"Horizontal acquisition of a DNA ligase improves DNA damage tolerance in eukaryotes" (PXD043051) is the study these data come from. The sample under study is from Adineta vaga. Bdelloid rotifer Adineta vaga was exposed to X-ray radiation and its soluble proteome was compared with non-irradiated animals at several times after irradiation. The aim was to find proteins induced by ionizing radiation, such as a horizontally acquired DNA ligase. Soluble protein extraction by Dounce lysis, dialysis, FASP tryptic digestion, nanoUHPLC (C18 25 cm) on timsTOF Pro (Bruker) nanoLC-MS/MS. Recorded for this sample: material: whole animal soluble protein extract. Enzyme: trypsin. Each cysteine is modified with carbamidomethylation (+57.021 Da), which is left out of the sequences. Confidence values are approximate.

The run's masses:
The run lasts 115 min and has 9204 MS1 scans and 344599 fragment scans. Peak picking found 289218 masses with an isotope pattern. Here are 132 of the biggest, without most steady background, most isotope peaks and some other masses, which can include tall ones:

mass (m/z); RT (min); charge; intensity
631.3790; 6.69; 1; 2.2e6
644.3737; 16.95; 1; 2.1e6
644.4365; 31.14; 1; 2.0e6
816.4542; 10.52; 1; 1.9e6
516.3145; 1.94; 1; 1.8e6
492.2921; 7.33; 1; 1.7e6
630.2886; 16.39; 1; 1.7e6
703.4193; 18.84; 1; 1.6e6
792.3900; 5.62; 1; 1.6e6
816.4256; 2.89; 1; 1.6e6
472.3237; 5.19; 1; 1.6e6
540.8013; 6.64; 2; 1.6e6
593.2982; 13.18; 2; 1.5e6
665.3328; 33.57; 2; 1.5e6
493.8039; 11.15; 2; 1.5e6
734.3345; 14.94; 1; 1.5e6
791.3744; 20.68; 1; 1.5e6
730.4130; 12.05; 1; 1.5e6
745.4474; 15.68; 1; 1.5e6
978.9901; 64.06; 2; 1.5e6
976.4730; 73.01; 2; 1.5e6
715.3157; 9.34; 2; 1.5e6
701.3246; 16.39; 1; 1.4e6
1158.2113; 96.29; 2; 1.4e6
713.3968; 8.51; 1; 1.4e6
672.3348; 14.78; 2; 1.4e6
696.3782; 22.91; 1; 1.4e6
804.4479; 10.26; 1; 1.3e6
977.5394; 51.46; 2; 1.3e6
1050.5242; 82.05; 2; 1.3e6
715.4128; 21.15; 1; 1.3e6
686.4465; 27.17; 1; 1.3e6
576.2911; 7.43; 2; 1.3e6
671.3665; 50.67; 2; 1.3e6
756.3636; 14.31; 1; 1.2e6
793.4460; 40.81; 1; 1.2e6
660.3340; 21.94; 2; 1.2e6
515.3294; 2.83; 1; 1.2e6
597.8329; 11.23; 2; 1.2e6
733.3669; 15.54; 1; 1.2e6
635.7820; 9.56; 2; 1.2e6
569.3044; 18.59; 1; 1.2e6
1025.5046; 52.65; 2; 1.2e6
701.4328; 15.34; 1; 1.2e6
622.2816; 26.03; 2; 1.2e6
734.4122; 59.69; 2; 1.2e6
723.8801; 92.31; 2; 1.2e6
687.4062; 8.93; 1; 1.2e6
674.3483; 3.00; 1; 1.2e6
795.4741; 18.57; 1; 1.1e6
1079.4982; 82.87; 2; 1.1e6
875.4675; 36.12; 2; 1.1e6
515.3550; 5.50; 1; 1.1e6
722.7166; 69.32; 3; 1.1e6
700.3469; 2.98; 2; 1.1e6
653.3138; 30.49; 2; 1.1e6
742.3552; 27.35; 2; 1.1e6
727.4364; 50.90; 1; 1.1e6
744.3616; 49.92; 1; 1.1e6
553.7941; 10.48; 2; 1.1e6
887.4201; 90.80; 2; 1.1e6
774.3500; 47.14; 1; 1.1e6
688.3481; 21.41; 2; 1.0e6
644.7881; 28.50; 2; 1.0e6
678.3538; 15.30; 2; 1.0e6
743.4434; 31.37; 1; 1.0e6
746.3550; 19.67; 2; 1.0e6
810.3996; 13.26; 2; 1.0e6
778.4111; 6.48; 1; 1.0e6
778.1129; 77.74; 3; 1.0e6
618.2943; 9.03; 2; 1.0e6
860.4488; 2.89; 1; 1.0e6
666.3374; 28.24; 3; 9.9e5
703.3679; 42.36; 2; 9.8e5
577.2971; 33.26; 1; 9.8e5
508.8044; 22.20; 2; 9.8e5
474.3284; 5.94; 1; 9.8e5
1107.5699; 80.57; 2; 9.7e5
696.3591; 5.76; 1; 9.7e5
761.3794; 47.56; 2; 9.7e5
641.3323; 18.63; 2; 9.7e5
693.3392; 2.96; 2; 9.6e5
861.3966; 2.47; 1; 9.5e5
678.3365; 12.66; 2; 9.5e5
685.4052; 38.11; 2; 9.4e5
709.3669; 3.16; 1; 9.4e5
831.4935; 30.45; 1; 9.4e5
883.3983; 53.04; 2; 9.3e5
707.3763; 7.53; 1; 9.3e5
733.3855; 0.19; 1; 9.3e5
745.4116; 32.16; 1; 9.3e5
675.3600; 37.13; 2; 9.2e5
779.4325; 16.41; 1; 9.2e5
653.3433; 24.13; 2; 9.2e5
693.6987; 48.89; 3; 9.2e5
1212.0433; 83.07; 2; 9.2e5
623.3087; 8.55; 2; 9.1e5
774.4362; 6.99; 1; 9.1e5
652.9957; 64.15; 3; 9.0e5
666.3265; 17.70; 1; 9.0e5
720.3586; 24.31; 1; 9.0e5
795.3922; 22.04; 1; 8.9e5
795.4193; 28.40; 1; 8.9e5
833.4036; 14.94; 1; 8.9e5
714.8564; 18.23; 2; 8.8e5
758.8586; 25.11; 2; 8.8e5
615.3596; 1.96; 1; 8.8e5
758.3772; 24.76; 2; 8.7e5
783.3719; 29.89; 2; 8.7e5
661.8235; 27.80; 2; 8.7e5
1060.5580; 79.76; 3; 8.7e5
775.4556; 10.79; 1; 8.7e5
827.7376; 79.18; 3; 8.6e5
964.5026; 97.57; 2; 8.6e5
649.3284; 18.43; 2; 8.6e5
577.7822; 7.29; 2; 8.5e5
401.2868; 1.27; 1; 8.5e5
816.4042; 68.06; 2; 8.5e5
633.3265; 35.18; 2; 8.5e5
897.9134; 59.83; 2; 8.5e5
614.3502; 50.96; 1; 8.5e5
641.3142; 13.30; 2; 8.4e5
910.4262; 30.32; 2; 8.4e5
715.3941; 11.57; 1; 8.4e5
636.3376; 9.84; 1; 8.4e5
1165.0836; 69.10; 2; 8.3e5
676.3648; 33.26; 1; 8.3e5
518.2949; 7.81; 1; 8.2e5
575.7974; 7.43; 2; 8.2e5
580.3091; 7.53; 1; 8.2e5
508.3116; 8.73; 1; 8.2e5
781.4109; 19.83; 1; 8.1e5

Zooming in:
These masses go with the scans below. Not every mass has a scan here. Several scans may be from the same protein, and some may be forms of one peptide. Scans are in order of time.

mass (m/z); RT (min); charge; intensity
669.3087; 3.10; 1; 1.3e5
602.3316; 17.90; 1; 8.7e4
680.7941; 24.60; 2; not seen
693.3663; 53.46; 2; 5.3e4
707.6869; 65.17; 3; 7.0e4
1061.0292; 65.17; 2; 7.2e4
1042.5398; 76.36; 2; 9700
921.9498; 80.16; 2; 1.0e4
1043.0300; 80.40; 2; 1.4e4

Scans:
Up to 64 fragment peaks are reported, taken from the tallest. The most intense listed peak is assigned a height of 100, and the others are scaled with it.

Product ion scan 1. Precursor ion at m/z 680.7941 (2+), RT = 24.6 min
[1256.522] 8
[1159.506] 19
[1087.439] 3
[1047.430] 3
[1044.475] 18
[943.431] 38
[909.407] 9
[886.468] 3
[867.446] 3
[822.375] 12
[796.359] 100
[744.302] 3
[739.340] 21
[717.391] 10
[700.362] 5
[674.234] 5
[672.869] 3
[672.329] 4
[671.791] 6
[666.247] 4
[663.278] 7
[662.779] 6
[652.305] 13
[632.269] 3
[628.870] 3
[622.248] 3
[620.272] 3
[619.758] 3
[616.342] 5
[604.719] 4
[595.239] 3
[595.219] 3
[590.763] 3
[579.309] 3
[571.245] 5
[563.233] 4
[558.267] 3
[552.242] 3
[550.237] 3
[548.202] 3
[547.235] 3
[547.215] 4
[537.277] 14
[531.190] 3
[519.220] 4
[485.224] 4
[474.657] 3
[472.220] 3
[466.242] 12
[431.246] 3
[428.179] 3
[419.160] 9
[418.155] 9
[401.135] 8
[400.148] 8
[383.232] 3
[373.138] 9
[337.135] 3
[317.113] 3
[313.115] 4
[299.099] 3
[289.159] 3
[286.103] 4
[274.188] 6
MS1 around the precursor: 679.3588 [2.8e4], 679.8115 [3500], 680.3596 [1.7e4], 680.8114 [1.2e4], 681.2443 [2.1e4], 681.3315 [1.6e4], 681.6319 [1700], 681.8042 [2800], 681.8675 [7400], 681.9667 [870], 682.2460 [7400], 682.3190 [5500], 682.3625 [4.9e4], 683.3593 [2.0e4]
Peptide matches:
1) NSDTFGSDAYQR (99%)
Matched peaks: {"y7": 796.359, "y8": 943.431, "y6": 739.340, "y10": 1159.506, "y9": 1044.475, "y4": 537.277, "y5": 652.305, "y3": 466.242, "b4": 418.155, "b4-NH3": 401.135, "b4-H2O": 400.148, "parent-H2O^2": 671.791, "y10-H2O^2": 571.245, "b5-H2O": 547.215, "b3": 317.113, "y8^2": 472.220, "b6": 622.248, "b3-H2O": 299.099, "b5-NH3": 548.202}

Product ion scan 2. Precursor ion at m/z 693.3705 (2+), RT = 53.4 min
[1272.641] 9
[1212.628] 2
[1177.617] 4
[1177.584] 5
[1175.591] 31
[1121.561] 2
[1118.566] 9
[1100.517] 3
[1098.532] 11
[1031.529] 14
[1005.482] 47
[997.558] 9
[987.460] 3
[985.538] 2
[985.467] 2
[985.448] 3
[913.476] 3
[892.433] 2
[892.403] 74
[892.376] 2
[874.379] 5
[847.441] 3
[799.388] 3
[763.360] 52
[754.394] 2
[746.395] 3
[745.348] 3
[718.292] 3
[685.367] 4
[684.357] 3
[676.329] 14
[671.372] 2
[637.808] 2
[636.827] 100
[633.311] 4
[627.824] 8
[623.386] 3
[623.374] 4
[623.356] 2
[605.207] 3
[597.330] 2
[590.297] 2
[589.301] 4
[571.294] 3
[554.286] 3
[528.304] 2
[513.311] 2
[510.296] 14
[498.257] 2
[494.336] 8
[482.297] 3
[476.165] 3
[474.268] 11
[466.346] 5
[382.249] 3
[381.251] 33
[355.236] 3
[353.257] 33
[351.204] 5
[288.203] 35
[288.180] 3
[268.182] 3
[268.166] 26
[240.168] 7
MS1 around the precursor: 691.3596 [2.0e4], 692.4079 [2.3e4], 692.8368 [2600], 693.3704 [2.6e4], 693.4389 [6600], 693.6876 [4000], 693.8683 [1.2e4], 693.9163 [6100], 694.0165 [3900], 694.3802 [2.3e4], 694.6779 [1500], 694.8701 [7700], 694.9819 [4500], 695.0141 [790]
Peptide matches:
1) IPGLIESSDADLR (99%)
Matched peaks: {"y12^2": 636.827, "y8": 892.403, "y7": 763.360, "y9": 1005.482, "y2": 288.203, "a4": 353.257, "b4": 381.251, "y11": 1175.591, "b3": 268.166, "internal-PGLIE": 510.296, "y6": 676.329, "b11": 1098.532, "y4": 474.268, "y12": 1272.641, "y10": 1118.566, "b5": 494.336, "y12-H2O^2": 627.824, "a3": 240.168, "y5": 589.301, "b6": 623.374, "parent-H2O^2": 684.357, "y7-H2O": 745.348}

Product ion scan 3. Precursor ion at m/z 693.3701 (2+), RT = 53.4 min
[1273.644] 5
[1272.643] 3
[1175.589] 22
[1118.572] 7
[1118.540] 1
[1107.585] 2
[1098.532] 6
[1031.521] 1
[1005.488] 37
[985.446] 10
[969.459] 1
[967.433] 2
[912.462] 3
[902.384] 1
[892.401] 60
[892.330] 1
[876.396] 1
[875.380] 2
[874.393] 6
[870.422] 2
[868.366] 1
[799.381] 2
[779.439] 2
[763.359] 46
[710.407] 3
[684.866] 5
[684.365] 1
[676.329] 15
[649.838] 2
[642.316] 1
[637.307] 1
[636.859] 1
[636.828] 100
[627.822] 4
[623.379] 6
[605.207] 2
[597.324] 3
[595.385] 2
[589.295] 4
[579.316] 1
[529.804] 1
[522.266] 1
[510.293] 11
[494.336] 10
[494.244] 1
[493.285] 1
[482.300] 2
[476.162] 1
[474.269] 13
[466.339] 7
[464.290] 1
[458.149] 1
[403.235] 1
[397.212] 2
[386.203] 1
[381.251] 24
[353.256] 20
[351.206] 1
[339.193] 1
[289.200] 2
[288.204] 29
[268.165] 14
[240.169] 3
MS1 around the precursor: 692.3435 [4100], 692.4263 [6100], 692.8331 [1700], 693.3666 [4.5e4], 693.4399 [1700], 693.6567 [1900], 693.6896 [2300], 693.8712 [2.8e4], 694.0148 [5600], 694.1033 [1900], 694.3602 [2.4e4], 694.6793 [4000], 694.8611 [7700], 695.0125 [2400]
The same precursor as scan 2 and at about the same time. Shared peaks include that scan's y6, y7, y8, y9, y10, y11, y12 and y12^2.
Peptide matches:
1) IPGLIESSDADLR (99%)
Matched peaks: {"y12^2": 636.828, "y8": 892.401, "y7": 763.359, "y9": 1005.488, "y2": 288.204, "b4": 381.251, "y11": 1175.589, "a4": 353.256, "y6": 676.329, "b3": 268.165, "y4": 474.269, "internal-PGLIE": 510.293, "b5": 494.336, "a5": 466.339, "y10": 1118.572, "y8-H2O": 874.393, "b11": 1098.532, "b6": 623.379, "y12+i": 1273.644, "y5": 589.295, "y12-H2O^2": 627.822, "b9": 912.462, "b7": 710.407, "a3": 240.169, "internal-PGLIES": 597.324, "y12": 1272.643, "a6": 595.385, "y8-NH3": 875.380, "b8-H2O": 779.439, "y3-NH3": 386.203, "parent-H2O^2": 684.365, "y3": 403.235, "y9-H2O^2": 494.244}

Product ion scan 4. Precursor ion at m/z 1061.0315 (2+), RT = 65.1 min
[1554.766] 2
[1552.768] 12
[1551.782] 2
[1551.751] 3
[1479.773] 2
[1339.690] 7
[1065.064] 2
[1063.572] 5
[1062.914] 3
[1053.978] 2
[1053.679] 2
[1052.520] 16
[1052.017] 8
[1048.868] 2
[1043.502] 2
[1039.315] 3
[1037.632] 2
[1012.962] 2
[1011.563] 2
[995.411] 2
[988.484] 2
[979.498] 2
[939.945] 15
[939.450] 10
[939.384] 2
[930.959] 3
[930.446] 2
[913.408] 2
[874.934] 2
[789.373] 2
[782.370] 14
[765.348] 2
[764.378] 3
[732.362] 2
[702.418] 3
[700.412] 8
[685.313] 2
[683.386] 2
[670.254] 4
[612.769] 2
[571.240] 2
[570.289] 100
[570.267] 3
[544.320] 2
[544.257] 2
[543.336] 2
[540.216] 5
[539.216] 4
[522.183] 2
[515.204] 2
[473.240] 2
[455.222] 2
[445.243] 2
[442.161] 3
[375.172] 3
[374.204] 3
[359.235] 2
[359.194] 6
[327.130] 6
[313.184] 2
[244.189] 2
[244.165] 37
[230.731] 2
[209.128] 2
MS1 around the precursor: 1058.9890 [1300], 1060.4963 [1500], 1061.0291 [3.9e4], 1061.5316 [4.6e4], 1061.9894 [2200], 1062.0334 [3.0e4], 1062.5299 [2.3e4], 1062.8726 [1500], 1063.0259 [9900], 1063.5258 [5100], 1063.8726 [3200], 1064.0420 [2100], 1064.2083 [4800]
Peptide matches:
1) YPLAVRPFYTMPDPNN[Deamidated]PK (98%)
Matched peaks: {"y5": 570.289, "y2": 244.165, "parent-NH3^2": 1052.520, "b16^2+i": 939.945, "y7": 782.370, "b16^2": 939.450, "b6": 700.412, "parent-H2O^2": 1052.017, "b11": 1339.690, "y3": 359.194, "internal-DPN": 327.130, "b13": 1551.751, "b3": 374.204, "y16^2": 930.959, "b4": 445.243, "b6-NH3": 683.386, "y6": 685.313, "y7-NH3": 765.348, "y8": 913.408, "b16-H2O^2": 930.446, "y17^2": 979.498, "y4-H2O": 455.222, "y13^2": 789.373, "y4": 473.240, "b5": 544.320}

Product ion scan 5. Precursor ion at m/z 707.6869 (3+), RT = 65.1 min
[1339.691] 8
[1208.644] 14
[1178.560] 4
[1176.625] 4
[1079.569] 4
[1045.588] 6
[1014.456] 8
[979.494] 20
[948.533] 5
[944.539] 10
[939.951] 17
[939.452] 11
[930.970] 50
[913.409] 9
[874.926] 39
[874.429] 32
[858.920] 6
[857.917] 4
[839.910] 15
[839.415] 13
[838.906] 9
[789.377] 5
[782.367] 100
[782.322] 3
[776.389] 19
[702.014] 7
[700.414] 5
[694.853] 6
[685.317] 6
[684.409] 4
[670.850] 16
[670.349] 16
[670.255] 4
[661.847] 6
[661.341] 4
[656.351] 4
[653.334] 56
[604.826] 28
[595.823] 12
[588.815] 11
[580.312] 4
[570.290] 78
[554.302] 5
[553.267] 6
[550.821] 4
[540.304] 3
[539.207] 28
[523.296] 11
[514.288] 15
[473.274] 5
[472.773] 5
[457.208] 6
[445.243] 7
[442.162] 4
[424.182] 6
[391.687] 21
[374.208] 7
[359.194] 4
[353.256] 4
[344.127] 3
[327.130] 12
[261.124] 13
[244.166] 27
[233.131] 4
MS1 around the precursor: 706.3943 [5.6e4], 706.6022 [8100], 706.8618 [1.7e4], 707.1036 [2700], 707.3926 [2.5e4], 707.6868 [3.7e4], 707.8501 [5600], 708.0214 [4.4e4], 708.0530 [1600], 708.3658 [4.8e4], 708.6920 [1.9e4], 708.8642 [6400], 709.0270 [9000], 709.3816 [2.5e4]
The same neutral mass as scan 4, at another charge and at about the same time. The peaks in common include scan 4's y3, y5, y6, y7, y8, y13^2, y16^2 and y17^2.
Peptide matches:
1) YPLAVRPFYTMPDPNN[Deamidated]PK (98%)
Matched peaks: {"y7": 782.367, "y5": 570.290, "y17^3": 653.334, "y16^2": 930.970, "y15^2+i": 874.926, "y15^2": 874.429, "internal-PDPNN[Deamidated]": 539.207, "b10^2": 604.826, "y2": 244.166, "y7^2": 391.687, "y17^2": 979.494, "b13^2": 776.389, "b16^2+i": 939.951, "b11^2+i": 670.850, "b11^2": 670.349, "y14^2+2i": 839.910, "b10": 1208.644, "b2": 261.124, "y14^2+i": 839.415, "internal-DPN": 327.130, "b10-H2O^2": 595.823, "b16^2": 939.452, "b8": 944.539, "y8": 913.409, "y14^2": 838.906, "b11": 1339.691, "y9": 1014.456, "parent-NH3^3": 702.014, "b3": 374.208, "b4": 445.243, "y6": 685.317, "y5-NH3": 553.267, "internal-PDPN": 424.182, "y8^2": 457.208, "b11-H2O^2+i": 661.847, "b9^2": 554.302, "b8^2+i": 473.274, "b8^2": 472.773, "y13^2": 789.377, "b6": 700.414, "y3": 359.194, "b11-H2O^2": 661.341, "a2": 233.131, "internal-MPD": 344.127}

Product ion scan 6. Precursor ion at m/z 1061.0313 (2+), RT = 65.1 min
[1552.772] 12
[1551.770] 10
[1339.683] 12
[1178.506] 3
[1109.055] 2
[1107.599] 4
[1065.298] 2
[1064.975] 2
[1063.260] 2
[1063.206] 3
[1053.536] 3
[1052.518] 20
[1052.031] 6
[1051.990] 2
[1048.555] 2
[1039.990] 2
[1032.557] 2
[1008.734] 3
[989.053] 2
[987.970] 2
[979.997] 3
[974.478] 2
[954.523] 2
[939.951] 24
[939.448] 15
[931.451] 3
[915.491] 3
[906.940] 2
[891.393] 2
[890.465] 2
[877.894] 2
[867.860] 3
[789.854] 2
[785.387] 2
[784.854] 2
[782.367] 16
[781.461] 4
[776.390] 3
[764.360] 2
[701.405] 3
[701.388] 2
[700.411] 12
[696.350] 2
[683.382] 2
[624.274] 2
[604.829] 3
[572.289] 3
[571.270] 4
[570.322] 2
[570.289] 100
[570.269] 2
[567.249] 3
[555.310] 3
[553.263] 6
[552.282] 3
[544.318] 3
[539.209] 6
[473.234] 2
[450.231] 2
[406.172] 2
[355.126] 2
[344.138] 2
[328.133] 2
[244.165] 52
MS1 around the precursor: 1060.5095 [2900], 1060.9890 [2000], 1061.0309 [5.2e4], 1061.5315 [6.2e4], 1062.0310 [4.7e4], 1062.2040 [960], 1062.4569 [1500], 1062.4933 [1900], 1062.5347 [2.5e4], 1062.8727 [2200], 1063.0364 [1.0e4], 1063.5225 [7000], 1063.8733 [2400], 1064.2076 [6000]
The same precursor as scan 4 and at about the same time. The peaks in common include scan 4's b6, b11, b13, b16^2, y2, y4, y5 and y7.
Peptide matches:
1) YPLAVRPFYTMPDPNN[Deamidated]PK (90%)
2) YPLAVRPFYTMPDPN[Deamidated]NPK (5%)
Matched peaks, assuming the first: {"y5": 570.289, "y2": 244.165, "b16^2+i": 939.951, "parent-NH3^2": 1052.518, "y7": 782.367, "b16^2": 939.448, "b13+i": 1552.772, "b6": 700.411, "b11": 1339.683, "b13": 1551.770, "internal-PDPNN[Deamidated]": 539.209, "parent-H2O^2": 1052.031, "y5-NH3": 553.263, "b9": 1107.599, "b10^2": 604.829, "b5": 544.318, "b13^2": 776.390, "y4": 473.234, "b17^2": 987.970, "b6-NH3": 683.382, "y7-H2O": 764.360}

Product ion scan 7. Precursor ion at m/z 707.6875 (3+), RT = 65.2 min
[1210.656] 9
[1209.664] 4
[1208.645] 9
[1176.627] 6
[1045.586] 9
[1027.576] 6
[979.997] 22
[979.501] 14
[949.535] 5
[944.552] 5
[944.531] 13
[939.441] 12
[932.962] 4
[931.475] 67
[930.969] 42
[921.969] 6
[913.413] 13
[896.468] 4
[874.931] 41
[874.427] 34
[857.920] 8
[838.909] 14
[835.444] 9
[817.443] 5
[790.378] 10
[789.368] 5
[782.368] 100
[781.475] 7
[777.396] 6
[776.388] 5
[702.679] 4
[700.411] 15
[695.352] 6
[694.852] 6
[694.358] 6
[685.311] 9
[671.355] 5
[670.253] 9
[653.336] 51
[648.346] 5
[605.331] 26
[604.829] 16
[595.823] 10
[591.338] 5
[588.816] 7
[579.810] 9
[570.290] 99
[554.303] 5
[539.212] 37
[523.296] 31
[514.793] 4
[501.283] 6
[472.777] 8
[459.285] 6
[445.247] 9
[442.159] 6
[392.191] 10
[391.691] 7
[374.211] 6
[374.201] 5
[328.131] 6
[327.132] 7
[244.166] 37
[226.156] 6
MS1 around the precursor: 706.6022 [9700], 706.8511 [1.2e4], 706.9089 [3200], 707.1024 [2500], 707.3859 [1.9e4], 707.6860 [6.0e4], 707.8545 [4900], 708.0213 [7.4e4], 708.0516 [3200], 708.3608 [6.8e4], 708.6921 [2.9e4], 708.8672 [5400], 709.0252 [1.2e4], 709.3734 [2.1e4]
Same precursor as scan 5 and at about the same time. Recurring here: that scan's y7^2, y8, y13^2, y14^2, y15^2, y16^2, y17^2 and y17^3.
Peptide matches:
1) YPLAVRPFYTMPDPNN[Deamidated]PK (80%)
2) YPLAVRPFYTMPDPN[Deamidated]NPK (20%)
Matched peaks, assuming the first: {"y7": 782.368, "y5": 570.290, "y16^2+i": 931.475, "y17^3": 653.336, "y16^2": 930.969, "y15^2+i": 874.931, "internal-PDPNN[Deamidated]": 539.212, "y2": 244.166, "y15^2": 874.427, "y17^2+i": 979.997, "b10^2": 604.829, "b6": 700.411, "y17^2": 979.501, "y14^2": 838.909, "b8": 944.531, "y8": 913.413, "b16^2": 939.441, "b10-H2O^2": 595.823, "b10": 1208.645, "b4": 445.247, "y6": 685.311, "b8^2": 472.777, "internal-DPN": 327.132, "y7^2": 391.691, "y16-H2O^2": 921.969, "y2-H2O": 226.156, "b3": 374.211, "internal-DPNN[Deamidated]": 442.159, "y13^2": 789.368, "b13^2": 776.388, "b9^2": 554.303}

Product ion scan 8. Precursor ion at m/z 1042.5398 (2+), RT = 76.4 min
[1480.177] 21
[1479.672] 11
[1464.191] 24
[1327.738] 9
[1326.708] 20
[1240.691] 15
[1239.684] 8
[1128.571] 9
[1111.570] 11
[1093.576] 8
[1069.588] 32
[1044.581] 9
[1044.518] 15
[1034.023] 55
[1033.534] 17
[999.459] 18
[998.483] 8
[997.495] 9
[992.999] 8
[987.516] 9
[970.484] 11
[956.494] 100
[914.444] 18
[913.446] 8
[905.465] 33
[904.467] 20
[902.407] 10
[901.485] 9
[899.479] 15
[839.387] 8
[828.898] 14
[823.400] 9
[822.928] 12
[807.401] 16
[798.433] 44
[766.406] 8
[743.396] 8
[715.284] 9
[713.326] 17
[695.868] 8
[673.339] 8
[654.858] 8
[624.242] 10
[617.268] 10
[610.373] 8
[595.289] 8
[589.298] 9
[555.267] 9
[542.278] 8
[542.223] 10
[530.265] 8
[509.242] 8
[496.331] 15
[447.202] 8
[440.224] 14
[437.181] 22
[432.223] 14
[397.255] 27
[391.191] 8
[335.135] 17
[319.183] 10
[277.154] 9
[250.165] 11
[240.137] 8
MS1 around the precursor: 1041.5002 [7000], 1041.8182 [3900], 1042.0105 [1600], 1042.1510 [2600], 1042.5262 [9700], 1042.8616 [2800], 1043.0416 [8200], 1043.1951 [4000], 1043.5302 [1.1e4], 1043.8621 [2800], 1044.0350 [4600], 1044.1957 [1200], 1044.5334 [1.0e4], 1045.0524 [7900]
Peptide matches:
1) LYYNGFSGLLGTGMNVHLK (99%)
Matched peaks: {"y9": 956.494, "parent-NH3^2": 1034.023, "y7": 798.433, "y10": 1069.588, "y3": 397.255, "y17^2": 904.467, "y13": 1326.708, "parent-H2O^2": 1033.534, "internal-YNG": 335.135, "y8": 899.479, "y4": 496.331, "b3": 440.224, "y16^2": 822.928, "b8": 902.407, "b10": 1128.571, "b9-H2O": 997.495, "b2": 277.154, "y5": 610.373, "y13-H2O^2": 654.858, "y12": 1239.684}

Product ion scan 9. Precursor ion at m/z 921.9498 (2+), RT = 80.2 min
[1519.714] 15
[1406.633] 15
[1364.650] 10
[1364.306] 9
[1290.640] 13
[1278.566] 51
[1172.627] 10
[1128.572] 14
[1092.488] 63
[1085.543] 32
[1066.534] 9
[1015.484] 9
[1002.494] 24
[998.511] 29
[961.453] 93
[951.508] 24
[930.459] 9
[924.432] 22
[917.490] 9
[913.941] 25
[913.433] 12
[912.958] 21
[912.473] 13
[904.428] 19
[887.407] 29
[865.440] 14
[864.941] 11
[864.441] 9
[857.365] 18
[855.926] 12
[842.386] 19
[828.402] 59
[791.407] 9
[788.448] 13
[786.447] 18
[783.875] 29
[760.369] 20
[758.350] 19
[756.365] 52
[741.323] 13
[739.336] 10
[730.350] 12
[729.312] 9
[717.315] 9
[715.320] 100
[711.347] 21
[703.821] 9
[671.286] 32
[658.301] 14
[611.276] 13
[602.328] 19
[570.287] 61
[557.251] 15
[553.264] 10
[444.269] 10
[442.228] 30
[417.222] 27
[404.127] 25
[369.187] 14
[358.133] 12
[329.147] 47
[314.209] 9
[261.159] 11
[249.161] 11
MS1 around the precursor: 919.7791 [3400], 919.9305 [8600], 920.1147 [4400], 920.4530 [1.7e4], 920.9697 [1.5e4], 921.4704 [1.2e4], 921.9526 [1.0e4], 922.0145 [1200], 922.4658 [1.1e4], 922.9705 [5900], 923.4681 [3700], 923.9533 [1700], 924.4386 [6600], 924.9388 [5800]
Compared with scan 8, the neutral mass is about 241.18 Da lighter. The peaks in common include that scan's b10. Moved by the same mass: that scan's y5 to 369.187 (y3 here), y7 to 557.251 (y5 here), y8 to 658.301 (y6 here), y9 to 715.320 (y7 here), y10 to 828.402 (y8 here).
Peptide matches:
1) LYYNGFSGLLGTGMNVH (99%)
Matched peaks: {"y7": 715.320, "y8": 828.402, "y11": 1085.543, "y15^2": 783.875, "y10": 998.511, "parent-NH3^2+i": 913.941, "b6": 758.350, "y5": 557.251, "y6": 658.301, "y3": 369.187, "b10": 1128.572, "b5": 611.276, "b6-NH3": 741.323, "parent-NH3^2": 913.433, "a2": 249.161, "b9": 1015.484}

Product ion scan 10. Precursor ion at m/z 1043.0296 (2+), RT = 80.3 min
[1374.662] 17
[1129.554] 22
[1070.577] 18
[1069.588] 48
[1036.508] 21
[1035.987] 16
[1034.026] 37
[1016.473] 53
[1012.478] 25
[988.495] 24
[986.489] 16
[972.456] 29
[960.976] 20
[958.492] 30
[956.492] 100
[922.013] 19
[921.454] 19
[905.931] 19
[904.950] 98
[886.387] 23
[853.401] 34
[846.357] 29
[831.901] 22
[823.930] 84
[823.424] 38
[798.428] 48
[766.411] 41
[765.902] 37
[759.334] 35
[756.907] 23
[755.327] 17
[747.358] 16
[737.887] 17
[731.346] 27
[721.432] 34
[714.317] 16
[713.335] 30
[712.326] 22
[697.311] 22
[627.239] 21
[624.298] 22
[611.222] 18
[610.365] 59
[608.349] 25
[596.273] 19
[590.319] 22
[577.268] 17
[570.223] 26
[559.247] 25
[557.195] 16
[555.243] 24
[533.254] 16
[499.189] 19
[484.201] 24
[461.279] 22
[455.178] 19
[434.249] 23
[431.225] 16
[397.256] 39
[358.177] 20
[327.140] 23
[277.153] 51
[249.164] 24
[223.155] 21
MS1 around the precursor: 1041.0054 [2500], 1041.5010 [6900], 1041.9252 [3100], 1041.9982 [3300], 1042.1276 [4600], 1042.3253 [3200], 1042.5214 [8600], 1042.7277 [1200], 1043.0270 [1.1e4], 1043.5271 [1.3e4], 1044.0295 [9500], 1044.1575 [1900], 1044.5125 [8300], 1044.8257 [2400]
Compared with scan 8, this peptide measures about 0.98 Da heavier. Recurring here: scan 8's b2, y3, y5, y7, y9 and y10. Moved by the same mass, divided by the ion's charge: scan 8's b10 to 1129.554, y16^2 to 823.424, y17^2 to 904.950.
Peptide matches:
1) LYYN[Deamidated]GFSGLLGTGMNVHLK (99%)
Matched peaks: {"y9": 956.492, "y17^2": 904.950, "y5": 610.365, "b9": 1016.473, "b2": 277.153, "y10": 1069.588, "y7": 798.428, "y3": 397.256, "y16^2": 823.424, "y15^2": 765.902, "parent-H2O^2": 1034.026, "b6": 759.334, "b7": 846.357, "a2": 249.164, "b4": 555.243, "y15-H2O^2": 756.907, "b10": 1129.554, "b18-H2O^2": 960.976, "y18^2": 986.489}

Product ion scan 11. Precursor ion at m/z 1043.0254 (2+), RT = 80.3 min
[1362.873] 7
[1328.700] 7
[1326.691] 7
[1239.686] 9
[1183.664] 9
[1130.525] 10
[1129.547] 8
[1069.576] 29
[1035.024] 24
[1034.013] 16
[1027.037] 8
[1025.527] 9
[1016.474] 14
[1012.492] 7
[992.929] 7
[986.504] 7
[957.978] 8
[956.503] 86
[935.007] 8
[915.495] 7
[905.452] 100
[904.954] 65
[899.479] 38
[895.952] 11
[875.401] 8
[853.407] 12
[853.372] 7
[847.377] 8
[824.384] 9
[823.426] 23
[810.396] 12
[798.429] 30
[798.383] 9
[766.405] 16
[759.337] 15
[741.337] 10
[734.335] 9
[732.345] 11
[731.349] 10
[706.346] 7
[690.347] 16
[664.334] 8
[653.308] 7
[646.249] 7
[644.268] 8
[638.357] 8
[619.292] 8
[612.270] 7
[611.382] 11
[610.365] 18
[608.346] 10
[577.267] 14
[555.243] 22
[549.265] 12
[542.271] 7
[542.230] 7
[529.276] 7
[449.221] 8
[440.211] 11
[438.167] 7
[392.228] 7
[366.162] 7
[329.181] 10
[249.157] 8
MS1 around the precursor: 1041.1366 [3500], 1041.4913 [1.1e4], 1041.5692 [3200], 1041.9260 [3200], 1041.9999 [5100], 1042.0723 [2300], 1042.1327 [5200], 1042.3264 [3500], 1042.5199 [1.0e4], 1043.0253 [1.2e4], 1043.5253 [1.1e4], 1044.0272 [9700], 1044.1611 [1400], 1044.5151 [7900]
Same precursor as scan 10 and at about the same time. Shared peaks include scan 10's b10, y5, y7, y9, y10, y16^2, y17^2 and y18^2.
Peptide matches:
1) LYYN[Deamidated]GFSGLLGTGMNVHLK (98%)
Matched peaks: {"y17^2+i": 905.452, "y9": 956.503, "y17^2": 904.954, "y8": 899.479, "y7": 798.429, "y10": 1069.576, "y16^2": 823.426, "b4": 555.243, "y5": 610.365, "parent-H2O^2": 1034.013, "b6": 759.337, "b9": 1016.474, "y17-H2O^2": 895.952, "b3": 440.211, "b6-H2O": 741.337, "internal-LGTG": 329.181, "y12": 1239.686, "b10": 1129.547, "a2": 249.157, "b5": 612.270, "y18^2": 986.504}

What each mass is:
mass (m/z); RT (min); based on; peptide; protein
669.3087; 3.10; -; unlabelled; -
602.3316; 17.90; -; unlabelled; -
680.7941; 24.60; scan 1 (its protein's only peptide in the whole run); NSDTFGSDAYQR; DFDF domain-containing protein (A0A815C052) (rests on one peptide)
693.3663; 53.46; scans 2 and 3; IPGLIESSDADLR; Interferon-related developmental regulator 1-like protein (A0A814BHD8)
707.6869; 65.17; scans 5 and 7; YPLAVRPFYTMPDPNN[Deamidated]PK; Aspartate--tRNA ligase, cytoplasmic (A0A814QS30)
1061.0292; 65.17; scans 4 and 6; YPLAVRPFYTMPDPNN[Deamidated]PK; Aspartate--tRNA ligase, cytoplasmic (A0A814QS30)
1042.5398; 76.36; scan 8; LYYNGFSGLLGTGMNVHLK; Interferon-related developmental regulator 1-like protein (A0A814BHD8)
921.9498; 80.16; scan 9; LYYNGFSGLLGTGMNVH; Interferon-related developmental regulator 1-like protein (A0A814BHD8)
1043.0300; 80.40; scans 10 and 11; LYYN[Deamidated]GFSGLLGTGMNVHLK; Interferon-related developmental regulator 1-like protein (A0A814BHD8)

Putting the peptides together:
- Scans 2, 3, 8, 9, 10 and 11: 3 peptides of Interferon-related developmental regulator 1-like protein (EDS130_LOCUS11133, A0A814BHD8, Adineta ricciae). These scans cover residues 236-248 and 336-354 of its 413 residues.